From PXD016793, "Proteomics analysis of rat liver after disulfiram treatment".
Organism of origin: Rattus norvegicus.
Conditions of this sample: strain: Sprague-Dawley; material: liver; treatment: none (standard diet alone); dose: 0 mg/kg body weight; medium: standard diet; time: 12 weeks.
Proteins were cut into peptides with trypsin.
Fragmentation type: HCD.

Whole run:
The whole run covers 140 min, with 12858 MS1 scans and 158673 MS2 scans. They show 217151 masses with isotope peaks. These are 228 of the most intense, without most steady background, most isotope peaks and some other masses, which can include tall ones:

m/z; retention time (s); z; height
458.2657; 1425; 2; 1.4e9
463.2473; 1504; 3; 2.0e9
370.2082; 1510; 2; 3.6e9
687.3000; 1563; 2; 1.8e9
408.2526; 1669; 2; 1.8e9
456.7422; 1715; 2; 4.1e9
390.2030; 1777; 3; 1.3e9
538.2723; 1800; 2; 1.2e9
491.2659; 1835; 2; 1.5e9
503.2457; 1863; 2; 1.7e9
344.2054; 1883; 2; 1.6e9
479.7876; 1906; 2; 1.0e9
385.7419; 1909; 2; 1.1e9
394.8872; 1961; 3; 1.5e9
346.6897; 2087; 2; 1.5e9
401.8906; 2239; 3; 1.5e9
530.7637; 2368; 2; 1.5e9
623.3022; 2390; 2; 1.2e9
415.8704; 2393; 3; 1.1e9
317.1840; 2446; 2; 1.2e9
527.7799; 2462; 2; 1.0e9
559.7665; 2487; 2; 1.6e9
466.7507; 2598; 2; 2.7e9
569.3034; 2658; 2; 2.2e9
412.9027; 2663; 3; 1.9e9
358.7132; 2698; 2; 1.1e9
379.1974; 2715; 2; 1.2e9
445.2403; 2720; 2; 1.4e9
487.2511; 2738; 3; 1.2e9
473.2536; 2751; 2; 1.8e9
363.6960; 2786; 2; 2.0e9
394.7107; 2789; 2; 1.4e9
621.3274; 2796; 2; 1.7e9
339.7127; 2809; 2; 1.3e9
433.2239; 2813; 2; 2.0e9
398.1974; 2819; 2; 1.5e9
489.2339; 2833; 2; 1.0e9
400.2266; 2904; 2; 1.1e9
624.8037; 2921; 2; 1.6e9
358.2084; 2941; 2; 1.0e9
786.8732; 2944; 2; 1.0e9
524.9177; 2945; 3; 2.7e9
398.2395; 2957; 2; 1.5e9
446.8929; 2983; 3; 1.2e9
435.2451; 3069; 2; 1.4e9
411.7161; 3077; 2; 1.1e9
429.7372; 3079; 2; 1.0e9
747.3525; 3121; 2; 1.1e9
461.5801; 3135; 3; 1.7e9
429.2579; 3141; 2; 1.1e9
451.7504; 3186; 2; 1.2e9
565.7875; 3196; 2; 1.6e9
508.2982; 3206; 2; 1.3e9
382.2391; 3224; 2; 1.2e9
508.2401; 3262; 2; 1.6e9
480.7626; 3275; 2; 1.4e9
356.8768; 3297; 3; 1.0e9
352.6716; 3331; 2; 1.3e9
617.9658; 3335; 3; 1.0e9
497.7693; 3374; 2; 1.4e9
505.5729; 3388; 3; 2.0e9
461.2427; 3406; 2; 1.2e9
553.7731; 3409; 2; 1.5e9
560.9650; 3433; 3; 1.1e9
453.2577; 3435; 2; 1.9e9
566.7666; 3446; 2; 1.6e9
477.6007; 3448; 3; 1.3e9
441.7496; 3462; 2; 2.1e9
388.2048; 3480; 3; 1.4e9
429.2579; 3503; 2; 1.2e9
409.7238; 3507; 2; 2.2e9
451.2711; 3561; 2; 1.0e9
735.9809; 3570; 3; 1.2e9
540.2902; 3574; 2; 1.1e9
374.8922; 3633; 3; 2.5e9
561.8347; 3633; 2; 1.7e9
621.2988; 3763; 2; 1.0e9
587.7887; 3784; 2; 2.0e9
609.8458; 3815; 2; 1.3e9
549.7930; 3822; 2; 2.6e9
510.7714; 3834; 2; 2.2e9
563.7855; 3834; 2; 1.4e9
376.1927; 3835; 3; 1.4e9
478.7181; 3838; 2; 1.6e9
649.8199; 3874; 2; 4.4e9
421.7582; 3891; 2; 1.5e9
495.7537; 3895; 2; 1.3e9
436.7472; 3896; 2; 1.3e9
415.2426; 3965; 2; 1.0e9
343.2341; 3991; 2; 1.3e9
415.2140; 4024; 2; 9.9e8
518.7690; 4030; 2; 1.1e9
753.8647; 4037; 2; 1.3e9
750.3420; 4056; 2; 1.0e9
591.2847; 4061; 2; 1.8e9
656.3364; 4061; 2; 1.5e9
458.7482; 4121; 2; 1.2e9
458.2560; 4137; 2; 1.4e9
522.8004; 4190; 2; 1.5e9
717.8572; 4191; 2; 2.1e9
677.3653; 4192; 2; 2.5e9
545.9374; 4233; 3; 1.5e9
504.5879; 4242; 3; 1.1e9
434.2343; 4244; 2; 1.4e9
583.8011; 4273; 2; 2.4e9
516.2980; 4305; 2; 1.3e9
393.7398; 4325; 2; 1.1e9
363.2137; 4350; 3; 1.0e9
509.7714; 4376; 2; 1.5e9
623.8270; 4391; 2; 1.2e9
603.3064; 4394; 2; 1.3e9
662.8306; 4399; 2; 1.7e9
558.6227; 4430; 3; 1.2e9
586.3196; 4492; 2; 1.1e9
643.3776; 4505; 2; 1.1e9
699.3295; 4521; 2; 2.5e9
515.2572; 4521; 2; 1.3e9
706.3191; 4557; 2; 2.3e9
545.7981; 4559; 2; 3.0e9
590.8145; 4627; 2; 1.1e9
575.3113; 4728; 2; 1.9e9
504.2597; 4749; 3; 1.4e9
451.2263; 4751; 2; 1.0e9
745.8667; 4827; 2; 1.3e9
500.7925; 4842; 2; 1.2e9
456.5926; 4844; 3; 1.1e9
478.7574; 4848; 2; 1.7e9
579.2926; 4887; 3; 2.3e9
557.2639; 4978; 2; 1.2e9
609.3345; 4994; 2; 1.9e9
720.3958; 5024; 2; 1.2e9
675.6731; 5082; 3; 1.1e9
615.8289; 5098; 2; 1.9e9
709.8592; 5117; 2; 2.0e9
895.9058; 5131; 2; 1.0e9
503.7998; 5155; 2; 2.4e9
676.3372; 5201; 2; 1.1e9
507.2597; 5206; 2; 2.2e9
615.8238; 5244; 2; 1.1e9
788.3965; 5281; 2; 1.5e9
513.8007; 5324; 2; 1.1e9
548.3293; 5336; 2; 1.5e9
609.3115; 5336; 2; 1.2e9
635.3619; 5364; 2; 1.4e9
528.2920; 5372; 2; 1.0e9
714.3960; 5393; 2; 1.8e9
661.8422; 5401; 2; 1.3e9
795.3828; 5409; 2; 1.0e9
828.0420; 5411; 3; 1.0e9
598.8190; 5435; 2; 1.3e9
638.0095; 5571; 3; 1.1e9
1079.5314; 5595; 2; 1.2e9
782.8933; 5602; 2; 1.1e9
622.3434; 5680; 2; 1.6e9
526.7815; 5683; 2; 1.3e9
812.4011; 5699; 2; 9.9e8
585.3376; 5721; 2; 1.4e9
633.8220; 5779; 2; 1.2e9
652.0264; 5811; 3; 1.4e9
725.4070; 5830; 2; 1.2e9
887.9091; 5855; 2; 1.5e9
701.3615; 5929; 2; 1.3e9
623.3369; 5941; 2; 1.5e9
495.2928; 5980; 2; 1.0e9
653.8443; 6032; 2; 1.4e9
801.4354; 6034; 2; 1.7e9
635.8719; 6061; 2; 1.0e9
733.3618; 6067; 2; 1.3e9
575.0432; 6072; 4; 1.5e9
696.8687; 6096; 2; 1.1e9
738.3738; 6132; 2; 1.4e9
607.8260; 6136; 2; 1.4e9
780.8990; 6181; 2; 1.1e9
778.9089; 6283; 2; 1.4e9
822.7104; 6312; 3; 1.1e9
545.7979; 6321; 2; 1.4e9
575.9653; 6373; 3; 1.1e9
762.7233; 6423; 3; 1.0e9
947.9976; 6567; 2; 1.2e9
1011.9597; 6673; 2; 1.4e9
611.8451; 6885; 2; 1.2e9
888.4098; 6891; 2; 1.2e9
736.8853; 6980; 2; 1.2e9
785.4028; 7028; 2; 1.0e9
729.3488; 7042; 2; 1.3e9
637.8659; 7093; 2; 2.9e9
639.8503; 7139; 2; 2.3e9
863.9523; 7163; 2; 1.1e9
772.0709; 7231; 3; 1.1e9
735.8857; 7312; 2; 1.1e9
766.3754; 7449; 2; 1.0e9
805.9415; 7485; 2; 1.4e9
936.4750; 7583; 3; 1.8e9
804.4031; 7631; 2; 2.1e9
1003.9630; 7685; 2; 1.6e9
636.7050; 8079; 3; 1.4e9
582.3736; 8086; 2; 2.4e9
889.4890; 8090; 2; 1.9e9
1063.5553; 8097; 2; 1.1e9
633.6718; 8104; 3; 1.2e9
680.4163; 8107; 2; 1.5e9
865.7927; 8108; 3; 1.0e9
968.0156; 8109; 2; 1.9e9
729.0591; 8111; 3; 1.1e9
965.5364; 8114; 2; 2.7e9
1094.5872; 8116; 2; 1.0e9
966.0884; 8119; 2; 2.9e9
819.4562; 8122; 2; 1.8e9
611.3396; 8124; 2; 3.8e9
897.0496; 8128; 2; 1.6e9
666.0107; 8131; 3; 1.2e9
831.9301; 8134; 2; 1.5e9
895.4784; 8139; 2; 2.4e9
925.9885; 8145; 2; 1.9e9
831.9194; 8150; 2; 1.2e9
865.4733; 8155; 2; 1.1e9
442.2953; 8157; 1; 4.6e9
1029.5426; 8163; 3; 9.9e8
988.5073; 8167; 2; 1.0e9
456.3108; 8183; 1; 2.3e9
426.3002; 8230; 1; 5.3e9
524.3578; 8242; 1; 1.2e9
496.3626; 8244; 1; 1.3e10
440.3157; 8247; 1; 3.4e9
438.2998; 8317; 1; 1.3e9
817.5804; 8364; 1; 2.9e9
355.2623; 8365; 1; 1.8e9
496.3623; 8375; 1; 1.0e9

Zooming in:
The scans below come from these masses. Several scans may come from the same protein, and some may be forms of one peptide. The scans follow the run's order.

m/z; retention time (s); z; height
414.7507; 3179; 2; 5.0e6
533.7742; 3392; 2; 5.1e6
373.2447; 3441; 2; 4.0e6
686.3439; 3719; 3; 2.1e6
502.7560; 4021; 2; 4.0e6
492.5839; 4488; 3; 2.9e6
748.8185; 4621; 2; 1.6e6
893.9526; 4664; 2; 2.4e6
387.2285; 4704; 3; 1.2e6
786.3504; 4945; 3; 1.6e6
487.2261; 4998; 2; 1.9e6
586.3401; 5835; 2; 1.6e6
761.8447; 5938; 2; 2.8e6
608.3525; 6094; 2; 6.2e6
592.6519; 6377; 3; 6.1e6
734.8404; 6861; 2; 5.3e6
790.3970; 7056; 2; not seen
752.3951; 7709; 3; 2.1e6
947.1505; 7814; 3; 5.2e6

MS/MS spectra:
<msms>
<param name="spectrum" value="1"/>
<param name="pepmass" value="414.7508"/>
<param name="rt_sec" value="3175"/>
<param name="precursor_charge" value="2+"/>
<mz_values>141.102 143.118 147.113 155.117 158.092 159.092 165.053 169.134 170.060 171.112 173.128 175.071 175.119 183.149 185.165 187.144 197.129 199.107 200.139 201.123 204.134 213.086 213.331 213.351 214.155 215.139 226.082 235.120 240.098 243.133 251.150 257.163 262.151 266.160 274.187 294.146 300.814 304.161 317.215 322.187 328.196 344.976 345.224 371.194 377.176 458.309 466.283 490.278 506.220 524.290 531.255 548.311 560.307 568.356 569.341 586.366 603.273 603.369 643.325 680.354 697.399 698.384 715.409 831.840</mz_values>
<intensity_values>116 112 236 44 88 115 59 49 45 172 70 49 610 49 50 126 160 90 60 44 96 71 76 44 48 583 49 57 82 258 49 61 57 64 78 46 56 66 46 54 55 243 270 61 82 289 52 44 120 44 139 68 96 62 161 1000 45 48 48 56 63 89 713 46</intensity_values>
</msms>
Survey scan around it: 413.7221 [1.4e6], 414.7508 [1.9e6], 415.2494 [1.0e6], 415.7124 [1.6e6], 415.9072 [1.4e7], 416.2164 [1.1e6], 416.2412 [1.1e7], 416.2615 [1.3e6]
Assignment: IEQLAVR
Chance of being right: 99%
Protein: E3 SUMO-protein ligase RanBP2 (Ranbp2, A0A8I5YC36)
Marked peaks:
internal AV-28: 143.12
y1-17: 158.09
internal AV: 171.11
y1: 175.12
a2: 215.14
b2: 243.13
y2-17: 257.16
y2: 274.19
y3-17: 328.20
y3: 345.22
b3: 371.19
y4: 458.31
y5-17: 569.34
y5: 586.37
y6-18: 697.40
y6-17: 698.38
y6: 715.41

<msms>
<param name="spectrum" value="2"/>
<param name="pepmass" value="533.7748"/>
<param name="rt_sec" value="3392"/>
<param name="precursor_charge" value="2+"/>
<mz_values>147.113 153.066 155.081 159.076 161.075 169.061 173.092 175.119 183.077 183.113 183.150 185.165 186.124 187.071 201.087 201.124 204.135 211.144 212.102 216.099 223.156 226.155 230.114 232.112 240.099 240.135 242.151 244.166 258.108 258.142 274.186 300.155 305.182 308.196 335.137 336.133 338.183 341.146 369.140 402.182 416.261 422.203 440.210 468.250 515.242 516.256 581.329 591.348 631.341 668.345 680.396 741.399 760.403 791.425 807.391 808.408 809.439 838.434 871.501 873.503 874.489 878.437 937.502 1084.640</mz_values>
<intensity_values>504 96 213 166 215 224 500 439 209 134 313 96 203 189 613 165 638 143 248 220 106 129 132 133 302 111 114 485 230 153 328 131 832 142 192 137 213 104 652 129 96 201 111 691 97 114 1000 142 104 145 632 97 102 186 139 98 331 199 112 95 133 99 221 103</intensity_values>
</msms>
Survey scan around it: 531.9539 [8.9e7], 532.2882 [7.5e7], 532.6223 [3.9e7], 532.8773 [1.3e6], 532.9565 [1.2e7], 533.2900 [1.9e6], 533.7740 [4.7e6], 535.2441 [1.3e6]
Assignment: EGAEVLYTGK
Chance of being right: 99%
Protein: Glutathione hydrolase 5 proenzyme (Ggt5, Q9QWE9)
Marked peaks:
y1: 147.11
a2: 159.08
b2-18: 169.06
internal AE-28: 173.09
internal AE-18: 183.08
y2-18: 186.12
b2: 187.07
internal AE: 201.09
y2: 204.14
a3: 230.11
b3-18: 240.10
b3: 258.11
internal AEV: 300.16
y3: 305.18
b4-18: 369.14
y4: 468.25
y5: 581.33
y6: 680.40
y7-18: 791.43
y7: 809.44
y9: 937.50

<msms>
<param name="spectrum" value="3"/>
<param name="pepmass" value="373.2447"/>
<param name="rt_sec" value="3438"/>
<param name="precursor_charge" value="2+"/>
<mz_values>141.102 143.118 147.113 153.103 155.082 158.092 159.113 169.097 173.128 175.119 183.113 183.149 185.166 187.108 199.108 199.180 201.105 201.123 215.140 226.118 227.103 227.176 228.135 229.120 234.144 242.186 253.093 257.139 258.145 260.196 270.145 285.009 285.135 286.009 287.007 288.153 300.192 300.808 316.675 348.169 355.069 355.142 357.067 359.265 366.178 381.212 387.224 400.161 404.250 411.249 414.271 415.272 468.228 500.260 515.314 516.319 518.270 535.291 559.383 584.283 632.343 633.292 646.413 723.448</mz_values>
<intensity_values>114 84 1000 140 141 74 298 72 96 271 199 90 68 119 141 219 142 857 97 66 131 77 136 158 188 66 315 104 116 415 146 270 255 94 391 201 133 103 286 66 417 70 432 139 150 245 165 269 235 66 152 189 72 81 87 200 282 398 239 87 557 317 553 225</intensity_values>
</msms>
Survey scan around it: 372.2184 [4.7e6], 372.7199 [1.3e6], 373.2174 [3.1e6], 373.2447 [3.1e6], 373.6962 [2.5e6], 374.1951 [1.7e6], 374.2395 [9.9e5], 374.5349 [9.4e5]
Assignment: VSSIVLK
Chance of being right: 90%
Protein: Collagen alpha-1(XIV) chain (Col14a1, A6HRH1)
Marked peaks:
y1: 147.11
a2: 159.11
b2-18: 169.10
b2: 187.11
y2-18: 242.19
y2: 260.20
internal SSI-18: 270.15
internal SSI: 288.15
internal SIV: 300.19
y3: 359.27
b4: 387.22
y5: 559.38
y6: 646.41

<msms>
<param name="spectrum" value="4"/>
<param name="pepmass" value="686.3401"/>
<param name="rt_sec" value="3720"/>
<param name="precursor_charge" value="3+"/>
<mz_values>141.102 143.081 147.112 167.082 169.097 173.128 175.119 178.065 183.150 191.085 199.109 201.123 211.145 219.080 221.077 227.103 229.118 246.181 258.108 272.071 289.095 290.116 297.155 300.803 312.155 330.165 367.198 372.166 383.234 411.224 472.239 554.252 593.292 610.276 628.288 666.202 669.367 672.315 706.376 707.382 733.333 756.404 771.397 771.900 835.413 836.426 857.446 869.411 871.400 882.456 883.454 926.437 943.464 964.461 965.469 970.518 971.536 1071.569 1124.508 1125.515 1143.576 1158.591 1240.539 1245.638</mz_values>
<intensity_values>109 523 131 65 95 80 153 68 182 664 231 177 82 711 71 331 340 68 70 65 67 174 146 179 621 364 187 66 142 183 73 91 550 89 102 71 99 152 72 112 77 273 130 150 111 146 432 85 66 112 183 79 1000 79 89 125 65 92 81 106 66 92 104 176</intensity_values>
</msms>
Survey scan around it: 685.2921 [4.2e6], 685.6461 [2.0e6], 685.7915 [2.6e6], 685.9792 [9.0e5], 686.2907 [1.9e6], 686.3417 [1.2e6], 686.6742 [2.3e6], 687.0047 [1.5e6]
Assignment: SMAPEPAQSSTITSSAQHVK
Chance of being right: 99%
Protein: Similar to CG31653-PA, isoform CRA_a (Bltp3b, A6IFS5)
Marked peaks:
y1: 147.11
a2: 191.09
b2: 219.08
y2: 246.18
b3: 290.12
internal PAQ: 297.16
y3: 383.23
y6: 669.37
y7: 756.40
y15^2: 771.40
y15^2 iso1: 771.90
y8: 857.45
y9: 970.52
y10: 1071.57
y11: 1158.59
y12: 1245.64
Probably mixed in: MDC(+57.02)QEIPEGYK/2 at m/z 685.29, with y3 367.20, y5 593.29, y6 706.38, y7 835.41

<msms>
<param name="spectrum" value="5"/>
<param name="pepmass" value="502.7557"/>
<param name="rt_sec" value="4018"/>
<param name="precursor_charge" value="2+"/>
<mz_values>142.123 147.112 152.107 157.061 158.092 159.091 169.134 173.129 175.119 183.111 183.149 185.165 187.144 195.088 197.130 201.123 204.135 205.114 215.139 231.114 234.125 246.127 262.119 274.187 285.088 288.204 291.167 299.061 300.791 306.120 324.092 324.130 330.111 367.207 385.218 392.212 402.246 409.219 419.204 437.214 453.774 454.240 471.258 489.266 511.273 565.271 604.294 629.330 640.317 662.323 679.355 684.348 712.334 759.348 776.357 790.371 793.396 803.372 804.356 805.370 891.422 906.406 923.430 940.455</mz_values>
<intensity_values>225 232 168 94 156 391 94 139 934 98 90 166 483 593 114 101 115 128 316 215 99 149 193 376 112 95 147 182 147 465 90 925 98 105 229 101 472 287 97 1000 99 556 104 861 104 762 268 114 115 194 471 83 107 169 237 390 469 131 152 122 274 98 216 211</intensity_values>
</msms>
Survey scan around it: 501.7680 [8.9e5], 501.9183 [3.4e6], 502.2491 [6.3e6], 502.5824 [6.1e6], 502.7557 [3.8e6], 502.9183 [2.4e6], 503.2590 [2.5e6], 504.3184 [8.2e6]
Assignment: LTWDPTSGK
Chance of being right: 99%
Protein: Collagen alpha-1(XIV) chain (Col14a1, A6HRH1)
Marked peaks:
y1: 147.11
Imm-W: 159.09
a2: 187.14
b2-18: 197.13
y2: 204.14
b2: 215.14
y3: 291.17
y4: 392.21
y8-18^2: 437.21
y5-18: 471.26
y5: 489.27
y6: 604.29
y7: 790.37
y8: 891.42
Probably mixed in: HGEIQFNNYQVR/3 at m/z 502.25, with y1 175.12, b2 195.09, y2 274.19, b3 324.13, y3 402.25, b5 565.27, y5 679.36, y6 793.40

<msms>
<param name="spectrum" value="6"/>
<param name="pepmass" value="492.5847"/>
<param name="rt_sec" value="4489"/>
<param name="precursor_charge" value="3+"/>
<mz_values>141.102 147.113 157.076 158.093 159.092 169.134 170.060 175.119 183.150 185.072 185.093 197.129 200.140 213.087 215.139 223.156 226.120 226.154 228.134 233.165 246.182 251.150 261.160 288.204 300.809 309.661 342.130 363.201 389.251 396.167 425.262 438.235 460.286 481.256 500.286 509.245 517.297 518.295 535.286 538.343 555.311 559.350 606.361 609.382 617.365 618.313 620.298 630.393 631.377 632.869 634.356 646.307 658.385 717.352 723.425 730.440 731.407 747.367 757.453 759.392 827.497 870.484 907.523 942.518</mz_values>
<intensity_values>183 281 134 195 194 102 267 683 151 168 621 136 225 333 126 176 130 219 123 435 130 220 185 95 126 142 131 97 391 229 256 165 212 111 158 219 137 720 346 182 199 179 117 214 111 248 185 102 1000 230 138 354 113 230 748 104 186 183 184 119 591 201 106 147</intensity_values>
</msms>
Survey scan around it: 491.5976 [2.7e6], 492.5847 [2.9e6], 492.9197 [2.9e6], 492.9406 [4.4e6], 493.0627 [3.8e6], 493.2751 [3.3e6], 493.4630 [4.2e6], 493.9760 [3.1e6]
Assignment: (-17.03)-QLFHHLPQETSR
Chance of being right: 90%
Protein: E3 SUMO-protein ligase RanBP2 (Ranbp2, A0A8I5YC36)
Marked peaks:
y1-17: 158.09
y1: 175.12
a2: 197.13
y3: 363.20
a4: 481.26
b4: 509.25
a5: 618.31
y5: 620.30
b5: 646.31
y6: 717.35
b6: 759.39
Probably mixed in: DPPPKDPVIETIR/3 at m/z 492.94, with b2 213.09, y2 288.20, y3 389.25, y4 518.30, b5 535.29, y5 631.38, y6 730.44, b7 747.37, y7 827.50, y8 942.52

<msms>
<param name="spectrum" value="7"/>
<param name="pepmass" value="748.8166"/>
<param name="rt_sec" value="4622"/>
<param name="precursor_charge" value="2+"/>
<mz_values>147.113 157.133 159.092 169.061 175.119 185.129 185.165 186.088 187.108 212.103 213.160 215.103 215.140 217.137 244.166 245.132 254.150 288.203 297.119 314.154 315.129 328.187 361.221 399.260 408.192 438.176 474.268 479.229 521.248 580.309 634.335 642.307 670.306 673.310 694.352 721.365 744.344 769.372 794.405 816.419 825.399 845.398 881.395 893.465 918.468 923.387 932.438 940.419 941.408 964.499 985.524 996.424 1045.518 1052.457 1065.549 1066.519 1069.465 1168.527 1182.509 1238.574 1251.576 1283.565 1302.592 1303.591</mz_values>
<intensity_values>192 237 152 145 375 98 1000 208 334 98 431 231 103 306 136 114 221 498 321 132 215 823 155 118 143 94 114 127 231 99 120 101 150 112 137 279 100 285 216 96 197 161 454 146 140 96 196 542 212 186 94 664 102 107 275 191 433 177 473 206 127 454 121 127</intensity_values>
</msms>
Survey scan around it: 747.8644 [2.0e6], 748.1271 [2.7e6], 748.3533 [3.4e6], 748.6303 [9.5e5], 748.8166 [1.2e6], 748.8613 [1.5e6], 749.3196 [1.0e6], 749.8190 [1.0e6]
Assignment: EGQWDC(+57.02)SLC(+57.02)SVR
Chance of being right: 99%
Protein: E3 SUMO-protein ligase RanBP2 (Ranbp2, A0A8I5YC36)
Marked peaks:
Imm-W: 159.09
b2-18: 169.06
y1: 175.12
b3-18: 297.12
b3: 315.13
y3: 361.22
y4: 521.25
y5: 634.34
y6: 721.37
y7: 881.40
y8: 996.42
y9: 1182.51
Probably mixed in: LVDVEDMNYQAAK/2 at m/z 748.36, with y1 147.11, b2 213.16, b3 328.19, y5 580.31, y6 694.35, y8 940.42, y9 1069.47, y10 1168.53, y11 1283.57

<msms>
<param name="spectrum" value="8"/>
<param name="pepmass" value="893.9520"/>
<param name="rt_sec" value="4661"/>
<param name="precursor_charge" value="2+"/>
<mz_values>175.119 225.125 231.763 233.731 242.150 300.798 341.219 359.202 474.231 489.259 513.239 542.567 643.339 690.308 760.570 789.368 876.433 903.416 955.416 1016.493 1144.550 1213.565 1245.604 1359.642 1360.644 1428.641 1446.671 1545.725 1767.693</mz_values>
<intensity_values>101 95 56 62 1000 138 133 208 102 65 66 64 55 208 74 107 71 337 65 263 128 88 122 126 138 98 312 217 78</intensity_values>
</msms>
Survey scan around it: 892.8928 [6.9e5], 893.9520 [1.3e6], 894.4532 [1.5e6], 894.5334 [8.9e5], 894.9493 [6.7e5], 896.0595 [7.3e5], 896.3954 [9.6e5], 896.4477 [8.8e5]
Assignment: IQVSNTQINVTDDSPR
Chance of being right: 99%
Protein: Similar to CG31653-PA, isoform CRA_a (Bltp3b, A6IFS5)
Marked peaks:
y1: 175.12
b2-17: 225.13
b2: 242.15
b3: 341.22
y3: 359.20
y4: 474.23
b6: 643.34
y6: 690.31
y7: 789.37
y8: 903.42
y9: 1016.49
y10: 1144.55
y11: 1245.60
y12: 1359.64
y12 iso1: 1360.64
y13: 1446.67
y14: 1545.73

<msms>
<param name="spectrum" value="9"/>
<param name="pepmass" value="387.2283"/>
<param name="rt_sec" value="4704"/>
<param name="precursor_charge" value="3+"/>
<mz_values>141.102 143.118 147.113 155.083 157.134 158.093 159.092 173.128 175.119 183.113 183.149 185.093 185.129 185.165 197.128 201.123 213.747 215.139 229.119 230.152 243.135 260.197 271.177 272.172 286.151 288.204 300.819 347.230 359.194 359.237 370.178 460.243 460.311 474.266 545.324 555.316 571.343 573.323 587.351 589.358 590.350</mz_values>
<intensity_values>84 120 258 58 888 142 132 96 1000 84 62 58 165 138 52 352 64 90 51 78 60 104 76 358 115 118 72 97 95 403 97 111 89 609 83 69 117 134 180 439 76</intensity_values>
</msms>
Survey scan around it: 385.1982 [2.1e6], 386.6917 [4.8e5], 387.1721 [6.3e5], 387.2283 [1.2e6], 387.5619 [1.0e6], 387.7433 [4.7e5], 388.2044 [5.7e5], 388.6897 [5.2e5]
Assignment: TKETLLDAIR
Chance of being right: 99%
Protein: Collagen alpha-1(XIV) chain (Col14a1, A6HRH1)
Marked peaks:
internal AI-28: 157.13
y1-17: 158.09
y1: 175.12
internal AI: 185.13
internal TL-18: 197.13
internal LD-28: 201.12
internal TL: 215.14
internal LD: 229.12
b2: 230.15
y2-17: 271.18
y2: 288.20
b3: 359.19
y3: 359.24
b4: 460.24
y4: 474.27
b5-18: 555.32
b5: 573.32
y5: 587.35

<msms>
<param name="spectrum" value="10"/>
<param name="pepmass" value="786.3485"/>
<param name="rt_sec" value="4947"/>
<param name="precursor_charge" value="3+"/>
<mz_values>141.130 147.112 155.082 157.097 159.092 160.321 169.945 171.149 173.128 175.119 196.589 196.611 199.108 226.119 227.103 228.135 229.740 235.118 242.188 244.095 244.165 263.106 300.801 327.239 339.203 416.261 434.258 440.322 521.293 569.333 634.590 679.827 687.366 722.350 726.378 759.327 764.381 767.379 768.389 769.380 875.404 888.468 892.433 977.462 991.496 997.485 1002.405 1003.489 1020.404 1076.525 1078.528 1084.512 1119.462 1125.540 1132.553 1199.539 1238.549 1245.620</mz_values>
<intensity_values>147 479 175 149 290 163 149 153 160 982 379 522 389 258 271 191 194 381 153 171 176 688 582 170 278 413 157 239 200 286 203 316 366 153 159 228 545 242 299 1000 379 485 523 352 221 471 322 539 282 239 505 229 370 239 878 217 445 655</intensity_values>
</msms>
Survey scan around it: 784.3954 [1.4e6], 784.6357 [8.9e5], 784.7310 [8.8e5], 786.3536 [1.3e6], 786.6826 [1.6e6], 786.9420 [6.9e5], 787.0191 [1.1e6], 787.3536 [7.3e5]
Assignment: KEGEWEC(+57.02)TVC(+57.02)SVQNESSSLK
Chance of being right: 99%
Protein: E3 SUMO-protein ligase RanBP2 (Ranbp2, A0A8I5YC36)
Marked peaks:
y1: 147.11
Imm-W: 159.09
y4: 434.26
y5: 521.29
b6: 759.33
y7: 764.38
y8-17: 875.40
y8: 892.43
y9: 991.50
b8-18: 1002.41
b8: 1020.40
y10: 1078.53
b9: 1119.46
y11: 1238.55

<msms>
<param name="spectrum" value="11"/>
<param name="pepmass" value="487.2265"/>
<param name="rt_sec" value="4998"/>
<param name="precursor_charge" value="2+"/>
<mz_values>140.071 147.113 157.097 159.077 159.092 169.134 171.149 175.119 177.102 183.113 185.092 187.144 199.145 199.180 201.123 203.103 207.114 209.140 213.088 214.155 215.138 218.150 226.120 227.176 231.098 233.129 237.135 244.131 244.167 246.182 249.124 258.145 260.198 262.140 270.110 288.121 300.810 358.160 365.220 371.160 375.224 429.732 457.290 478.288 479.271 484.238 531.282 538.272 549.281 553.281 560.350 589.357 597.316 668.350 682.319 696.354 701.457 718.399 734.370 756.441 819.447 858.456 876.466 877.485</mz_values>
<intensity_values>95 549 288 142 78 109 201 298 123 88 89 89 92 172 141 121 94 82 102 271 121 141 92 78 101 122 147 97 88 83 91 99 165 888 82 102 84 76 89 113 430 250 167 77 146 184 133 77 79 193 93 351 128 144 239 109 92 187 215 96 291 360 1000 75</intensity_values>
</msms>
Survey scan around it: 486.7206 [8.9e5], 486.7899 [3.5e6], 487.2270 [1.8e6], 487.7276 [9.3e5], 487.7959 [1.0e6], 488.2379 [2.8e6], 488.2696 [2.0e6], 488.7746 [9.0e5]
Assignment: SGFEGMFAK
Chance of being right: 90%
Protein: E3 SUMO-protein ligase RanBP2 (Ranbp2, A0A8I5YC36)
Marked peaks:
y1: 147.11
y2-17: 201.12
y2: 218.15
y3: 365.22
y5: 553.28
y6: 682.32

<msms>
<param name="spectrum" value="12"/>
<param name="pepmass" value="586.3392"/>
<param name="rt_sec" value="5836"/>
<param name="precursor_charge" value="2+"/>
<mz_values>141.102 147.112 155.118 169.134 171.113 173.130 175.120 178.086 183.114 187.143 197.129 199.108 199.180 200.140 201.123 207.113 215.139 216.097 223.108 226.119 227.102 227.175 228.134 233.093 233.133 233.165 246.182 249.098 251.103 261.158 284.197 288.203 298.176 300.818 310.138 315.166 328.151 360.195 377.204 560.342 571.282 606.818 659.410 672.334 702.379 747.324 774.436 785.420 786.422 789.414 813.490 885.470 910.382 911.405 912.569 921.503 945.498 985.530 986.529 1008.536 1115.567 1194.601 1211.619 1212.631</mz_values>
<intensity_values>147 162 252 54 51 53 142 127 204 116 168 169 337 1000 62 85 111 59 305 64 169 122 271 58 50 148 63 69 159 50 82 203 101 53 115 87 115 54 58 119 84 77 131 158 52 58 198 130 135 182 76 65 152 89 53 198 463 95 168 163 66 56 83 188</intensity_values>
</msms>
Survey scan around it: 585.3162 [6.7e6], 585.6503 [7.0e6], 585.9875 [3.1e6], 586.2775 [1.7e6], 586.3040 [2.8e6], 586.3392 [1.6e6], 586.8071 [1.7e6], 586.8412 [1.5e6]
Assignment: IIGVSGEIDIR
Chance of being right: 99%
Protein: Similar to CG31653-PA, isoform CRA_a (Bltp3b, A6IFS5)
Marked peaks:
y1: 175.12
a2: 199.18
b2: 227.18
b3: 284.20
y2: 288.20
y6: 702.38
y7: 789.41
y9: 945.50

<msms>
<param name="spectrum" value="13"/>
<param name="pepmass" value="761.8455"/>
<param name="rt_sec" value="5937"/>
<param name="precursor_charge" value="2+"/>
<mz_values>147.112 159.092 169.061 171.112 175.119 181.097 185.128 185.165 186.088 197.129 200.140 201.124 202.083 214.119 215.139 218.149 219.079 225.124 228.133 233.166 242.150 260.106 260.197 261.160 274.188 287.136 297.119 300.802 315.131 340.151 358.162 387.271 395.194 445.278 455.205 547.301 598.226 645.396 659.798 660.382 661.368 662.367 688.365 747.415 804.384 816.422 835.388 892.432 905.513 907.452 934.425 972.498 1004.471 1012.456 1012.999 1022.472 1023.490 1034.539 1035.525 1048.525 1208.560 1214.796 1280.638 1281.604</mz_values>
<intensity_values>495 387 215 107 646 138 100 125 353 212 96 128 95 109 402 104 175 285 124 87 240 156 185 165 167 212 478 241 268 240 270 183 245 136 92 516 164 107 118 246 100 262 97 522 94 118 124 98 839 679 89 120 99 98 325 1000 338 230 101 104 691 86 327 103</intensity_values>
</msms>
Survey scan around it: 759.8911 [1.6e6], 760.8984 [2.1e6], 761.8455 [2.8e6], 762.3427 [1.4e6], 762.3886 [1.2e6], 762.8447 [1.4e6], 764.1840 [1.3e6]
Assignment: EGQWDC(+57.02)SIC(+57.02)LVR
Chance of being right: 99%
Protein: E3 SUMO-protein ligase RanBP2 (Ranbp2, A0A8I5YC36)
Marked peaks:
Imm-W: 159.09
b2-18: 169.06
y1: 175.12
internal GQ: 186.09
internal SI: 201.12
y2: 274.19
a3: 287.14
b3-18: 297.12
b3: 315.13
y3: 387.27
y4: 547.30
b5-18: 598.23
y10-18^2: 659.80
y5: 660.38
y6: 747.42
y7: 907.45
y8-18: 1004.47
y8: 1022.47
y9: 1208.56
Probably mixed in: ELDMEPYTVAGVAK/2 at m/z 761.88, with y1 147.11, y2 218.15, b3 358.16, y5 445.28, y7 645.40, y9 905.51

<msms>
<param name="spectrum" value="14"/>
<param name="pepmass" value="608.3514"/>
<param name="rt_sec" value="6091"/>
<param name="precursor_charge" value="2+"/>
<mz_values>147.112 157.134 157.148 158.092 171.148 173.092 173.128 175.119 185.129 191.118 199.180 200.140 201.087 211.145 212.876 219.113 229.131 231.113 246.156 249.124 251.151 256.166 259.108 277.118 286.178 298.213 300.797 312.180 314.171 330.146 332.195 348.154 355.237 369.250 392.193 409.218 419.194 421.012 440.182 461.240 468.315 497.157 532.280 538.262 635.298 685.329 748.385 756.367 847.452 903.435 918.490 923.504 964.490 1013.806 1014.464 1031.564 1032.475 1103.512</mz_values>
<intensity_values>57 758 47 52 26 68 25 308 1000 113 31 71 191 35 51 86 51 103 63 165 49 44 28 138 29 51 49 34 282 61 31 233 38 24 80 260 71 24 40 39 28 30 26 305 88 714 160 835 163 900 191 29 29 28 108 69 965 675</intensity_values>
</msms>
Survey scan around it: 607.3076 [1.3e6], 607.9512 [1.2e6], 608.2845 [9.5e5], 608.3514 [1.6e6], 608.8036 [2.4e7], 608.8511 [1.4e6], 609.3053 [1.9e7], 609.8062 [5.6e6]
Assignment: IAIAVLEETTR
Chance of being right: 99%
Protein: E3 SUMO-protein ligase RanBP2 (Ranbp2, A0A8I5YC36)
Marked peaks:
a2: 157.13
y1-17: 158.09
y1: 175.12
b2: 185.13
internal AIA: 256.17
b3: 298.21
internal AIAV: 355.24
b4: 369.25
b5: 468.32
y5: 635.30
y6: 748.39
y7: 847.45
y8: 918.49
Probably mixed in: IAEFAFEYAR/2 at m/z 608.80, with y2 246.16, b3 314.17, y3 409.22, b4 461.24, b5 532.28, y4 538.26, y5 685.33, y6 756.37, y7 903.44, y8 1032.48, y9 1103.51

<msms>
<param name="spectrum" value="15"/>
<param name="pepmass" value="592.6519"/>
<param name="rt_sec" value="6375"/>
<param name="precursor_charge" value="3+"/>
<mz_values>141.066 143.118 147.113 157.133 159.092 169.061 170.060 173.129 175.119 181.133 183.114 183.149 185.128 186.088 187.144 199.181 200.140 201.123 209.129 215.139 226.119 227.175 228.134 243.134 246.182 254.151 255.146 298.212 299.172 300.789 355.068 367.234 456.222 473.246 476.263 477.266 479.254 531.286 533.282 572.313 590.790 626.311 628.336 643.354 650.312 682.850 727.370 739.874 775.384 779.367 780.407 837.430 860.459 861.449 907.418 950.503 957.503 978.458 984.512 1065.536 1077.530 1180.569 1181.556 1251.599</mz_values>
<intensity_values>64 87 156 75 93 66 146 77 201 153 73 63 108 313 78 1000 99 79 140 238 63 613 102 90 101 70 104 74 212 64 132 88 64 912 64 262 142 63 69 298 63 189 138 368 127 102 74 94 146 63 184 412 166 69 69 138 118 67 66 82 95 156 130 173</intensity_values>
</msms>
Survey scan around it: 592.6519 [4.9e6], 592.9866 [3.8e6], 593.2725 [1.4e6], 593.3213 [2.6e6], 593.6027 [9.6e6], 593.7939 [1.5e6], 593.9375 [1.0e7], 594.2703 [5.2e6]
Assignment: LLANLADDLGHAVPNSR
Chance of being right: 99%
Protein: Large ribosomal subunit protein mL50 (ENSRNOG00000068816, A0A8I6AF38)
Marked peaks:
internal LA-28: 157.13
y1: 175.12
internal LA: 185.13
internal AN: 186.09
a2: 199.18
internal NL-28: 200.14
b2: 227.18
internal NL: 228.13
b3: 298.21
internal LAN: 299.17
y4-17: 456.22
y4: 473.25
y10^2: 533.28
y5: 572.31
y11^2: 590.79
y12^2: 626.31
y6: 643.35
y13^2: 682.85
y14^2: 739.87
y15^2: 775.38
y7: 780.41
y8: 837.43
y9: 950.50
y10: 1065.54
y11: 1180.57
y12: 1251.60

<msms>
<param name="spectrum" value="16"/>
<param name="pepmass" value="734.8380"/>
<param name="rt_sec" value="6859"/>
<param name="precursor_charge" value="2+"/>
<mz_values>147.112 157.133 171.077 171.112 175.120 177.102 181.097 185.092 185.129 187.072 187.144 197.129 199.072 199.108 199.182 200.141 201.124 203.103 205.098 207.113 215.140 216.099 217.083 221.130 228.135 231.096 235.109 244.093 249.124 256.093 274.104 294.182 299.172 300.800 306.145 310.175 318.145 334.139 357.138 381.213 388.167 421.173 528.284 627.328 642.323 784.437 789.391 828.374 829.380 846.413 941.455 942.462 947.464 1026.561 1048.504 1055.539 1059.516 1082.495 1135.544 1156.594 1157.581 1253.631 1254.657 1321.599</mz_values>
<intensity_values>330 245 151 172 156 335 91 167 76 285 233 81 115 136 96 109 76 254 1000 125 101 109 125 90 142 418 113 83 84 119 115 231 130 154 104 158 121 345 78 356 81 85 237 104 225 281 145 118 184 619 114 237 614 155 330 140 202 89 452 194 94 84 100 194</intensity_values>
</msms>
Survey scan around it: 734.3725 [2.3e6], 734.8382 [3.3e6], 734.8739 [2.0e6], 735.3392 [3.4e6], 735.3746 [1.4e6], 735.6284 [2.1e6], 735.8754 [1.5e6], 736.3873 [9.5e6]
Assignment: FGESTTGFNFSFK
Chance of being right: 99%
Protein: E3 SUMO-protein ligase RanBP2 (Ranbp2, A0A8I5YC36)
Marked peaks:
y1: 147.11
a2: 177.10
internal TT-18: 185.09
internal GE: 187.07
internal ES-18: 199.07
internal TT: 203.10
b2: 205.10
internal FS-28: 207.11
internal ES: 217.08
internal FS: 235.11
internal GES-18: 256.09
internal GES: 274.10
y2: 294.18
a3: 306.15
b3: 334.14
y3: 381.21
b4: 421.17
y4: 528.28
y5: 642.32
y6: 789.39
y7-17: 829.38
y7: 846.41
y8: 947.46
y9: 1048.50
y10: 1135.54
y12: 1321.60

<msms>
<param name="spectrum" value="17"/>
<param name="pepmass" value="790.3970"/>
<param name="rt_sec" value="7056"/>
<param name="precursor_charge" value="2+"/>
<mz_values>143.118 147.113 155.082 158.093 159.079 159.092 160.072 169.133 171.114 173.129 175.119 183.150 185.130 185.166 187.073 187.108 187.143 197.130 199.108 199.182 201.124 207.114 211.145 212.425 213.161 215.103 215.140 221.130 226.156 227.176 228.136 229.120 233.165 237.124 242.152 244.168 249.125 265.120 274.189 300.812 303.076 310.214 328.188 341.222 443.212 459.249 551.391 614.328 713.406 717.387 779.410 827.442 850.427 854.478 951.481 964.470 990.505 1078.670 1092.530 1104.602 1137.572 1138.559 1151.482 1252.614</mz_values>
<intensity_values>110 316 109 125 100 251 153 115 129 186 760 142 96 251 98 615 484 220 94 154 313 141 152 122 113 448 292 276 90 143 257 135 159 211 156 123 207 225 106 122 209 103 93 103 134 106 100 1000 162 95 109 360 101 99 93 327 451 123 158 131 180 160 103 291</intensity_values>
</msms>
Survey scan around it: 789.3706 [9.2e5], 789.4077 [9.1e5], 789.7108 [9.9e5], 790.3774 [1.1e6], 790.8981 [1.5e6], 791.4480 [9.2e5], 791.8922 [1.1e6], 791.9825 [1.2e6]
Assignment: DVLDFYNVPVQDR
Chance of being right: 90%
Protein: Large ribosomal subunit protein mL50 (ENSRNOG00000068816, A0A8I6AF38)
Marked peaks:
y1-17: 158.09
y1: 175.12
a2: 187.11
b2: 215.10
b3: 328.19
b4: 443.21
y5: 614.33
y6: 713.41
y7: 827.44
y8: 990.51
y9: 1137.57
y10: 1252.61

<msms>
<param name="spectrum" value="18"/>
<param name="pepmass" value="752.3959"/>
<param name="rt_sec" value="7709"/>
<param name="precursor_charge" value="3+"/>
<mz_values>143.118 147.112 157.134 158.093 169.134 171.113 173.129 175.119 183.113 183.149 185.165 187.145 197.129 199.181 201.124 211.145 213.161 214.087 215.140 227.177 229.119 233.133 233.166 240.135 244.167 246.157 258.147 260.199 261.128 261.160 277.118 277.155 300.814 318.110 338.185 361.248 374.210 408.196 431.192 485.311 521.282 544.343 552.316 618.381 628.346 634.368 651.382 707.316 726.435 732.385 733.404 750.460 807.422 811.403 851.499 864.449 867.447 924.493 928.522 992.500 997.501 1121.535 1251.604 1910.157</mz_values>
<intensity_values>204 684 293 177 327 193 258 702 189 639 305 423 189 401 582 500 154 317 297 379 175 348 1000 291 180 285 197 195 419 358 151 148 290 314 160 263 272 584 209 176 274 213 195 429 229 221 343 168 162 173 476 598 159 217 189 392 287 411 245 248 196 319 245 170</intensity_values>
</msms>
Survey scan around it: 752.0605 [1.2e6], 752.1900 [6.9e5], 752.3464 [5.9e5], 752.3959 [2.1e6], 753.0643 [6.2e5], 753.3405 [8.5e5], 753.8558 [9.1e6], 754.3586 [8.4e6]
Assignment: LFM(+15.99)LLLEKEEQMDGTVTLK at M+1
Chance of being right: 99%
Protein: DNA damage-binding protein 1 (Ddb1, Q9ESW0)
Marked peaks:
y1: 147.11
a2: 233.17
y2: 260.20
b2: 261.16
y3: 361.25
internal M(+15.99)LL: 374.21
b3: 408.20
b4: 521.28
y5-17: 544.34
y6: 618.38
b5: 634.37
y7: 733.40
y8: 864.45
y15^2: 867.45
y9: 992.50
y17^2: 997.50
y10: 1121.54

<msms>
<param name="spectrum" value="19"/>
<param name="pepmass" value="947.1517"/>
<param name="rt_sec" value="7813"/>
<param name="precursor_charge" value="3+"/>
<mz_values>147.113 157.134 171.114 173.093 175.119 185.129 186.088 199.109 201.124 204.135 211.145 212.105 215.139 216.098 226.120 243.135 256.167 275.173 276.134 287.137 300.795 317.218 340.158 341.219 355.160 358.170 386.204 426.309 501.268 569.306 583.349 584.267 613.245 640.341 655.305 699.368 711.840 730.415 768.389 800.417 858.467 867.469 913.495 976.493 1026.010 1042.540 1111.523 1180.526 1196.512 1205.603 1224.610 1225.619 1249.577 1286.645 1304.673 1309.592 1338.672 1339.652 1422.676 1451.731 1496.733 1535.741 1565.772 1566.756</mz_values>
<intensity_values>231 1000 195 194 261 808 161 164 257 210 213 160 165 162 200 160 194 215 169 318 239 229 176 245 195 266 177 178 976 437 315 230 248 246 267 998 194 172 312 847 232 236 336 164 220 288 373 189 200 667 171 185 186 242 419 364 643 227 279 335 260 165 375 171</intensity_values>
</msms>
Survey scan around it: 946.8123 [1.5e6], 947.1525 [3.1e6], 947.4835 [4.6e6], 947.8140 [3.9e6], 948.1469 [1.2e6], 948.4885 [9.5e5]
Assignment: NKPEDPPSDTDILIVYELTPTPEQK
Chance of being right: 99%
Protein: E3 SUMO-protein ligase RanBP2 (Ranbp2, A0A8I5YC36)
Marked peaks:
y1: 147.11
internal TP-28: 171.11
internal TP: 199.11
internal LT: 215.14
b2-17: 226.12
internal EL: 243.14
y2: 275.17
internal PEQ: 355.16
y3-18: 386.20
y4: 501.27
b5: 584.27
internal PPSDTD: 613.25
b12^2: 655.31
y6: 699.37
b13^2: 711.84
b14^2: 768.39
y7: 800.42
y8: 913.50
y9: 1042.54
b11: 1196.51
y10: 1205.60
y11-18: 1286.65
y11: 1304.67
b12: 1309.59
b24-17^2: 1338.67
b13: 1422.68
b14: 1535.74

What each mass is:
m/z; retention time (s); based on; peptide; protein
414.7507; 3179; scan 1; IEQLAVR; Ranbp2
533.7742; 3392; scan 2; EGAEVLYTGK; Ggt5
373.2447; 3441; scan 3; VSSIVLK; Col14a1
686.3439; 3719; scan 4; SMAPEPAQSSTITSSAQHVK; Bltp3b
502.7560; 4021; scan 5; LTWDPTSGK; Col14a1
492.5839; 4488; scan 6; (-17.03)-QLFHHLPQETSR; Ranbp2
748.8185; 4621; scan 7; EGQWDC(+57.02)SLC(+57.02)SVR; Ranbp2
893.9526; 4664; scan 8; IQVSNTQINVTDDSPR; Bltp3b
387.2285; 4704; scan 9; TKETLLDAIR; Col14a1
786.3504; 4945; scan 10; KEGEWEC(+57.02)TVC(+57.02)SVQNESSSLK; Ranbp2
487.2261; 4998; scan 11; SGFEGMFAK; Ranbp2
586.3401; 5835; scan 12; IIGVSGEIDIR; Bltp3b
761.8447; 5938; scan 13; EGQWDC(+57.02)SIC(+57.02)LVR; Ranbp2
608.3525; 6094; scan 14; IAIAVLEETTR; Ranbp2
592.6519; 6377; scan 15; LLANLADDLGHAVPNSR; Large ribosomal subunit protein mL50 (A0A8I6AF38)
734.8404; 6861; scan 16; FGESTTGFNFSFK; Ranbp2
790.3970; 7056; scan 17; DVLDFYNVPVQDR; Large ribosomal subunit protein mL50 (A0A8I6AF38)
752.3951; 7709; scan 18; LFM(+15.99)LLLEKEEQMDGTVTLK at M+1; Ddb1
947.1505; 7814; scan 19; NKPEDPPSDTDILIVYELTPTPEQK; Ranbp2

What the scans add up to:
- Scans 1, 6, 7, 10, 11, 13, 14, 16 and 19: 9 peptides of E3 SUMO-protein ligase RanBP2 (Ranbp2, A0A8I5YC36). These scans cover residues 459-470, 1474-1485, 1534-1545, 1587-1595, 1655-1674, 2135-2147, 2342-2352, 2519-2543 and 2907-2913 of its 3114 residues.
- Scans 3, 5 and 9: 3 peptides of Collagen alpha-1(XIV) chain (Col14a1, A6HRH1). These scans cover residues 405-411, 554-562 and 1090-1099 of its 1794 residues.
- Scans 4, 8 and 12: 3 peptides of Similar to CG31653-PA, isoform CRA_a (Bltp3b, A6IFS5). These scans cover residues 273-292, 1195-1205 and 1312-1327 of its 1467 residues.
- Scans 15 and 17: 2 peptides of Large ribosomal subunit protein mL50 (ENSRNOG00000068816, A0A8I6AF38). These scans cover residues 136-152 and 161-173 of its 194 residues.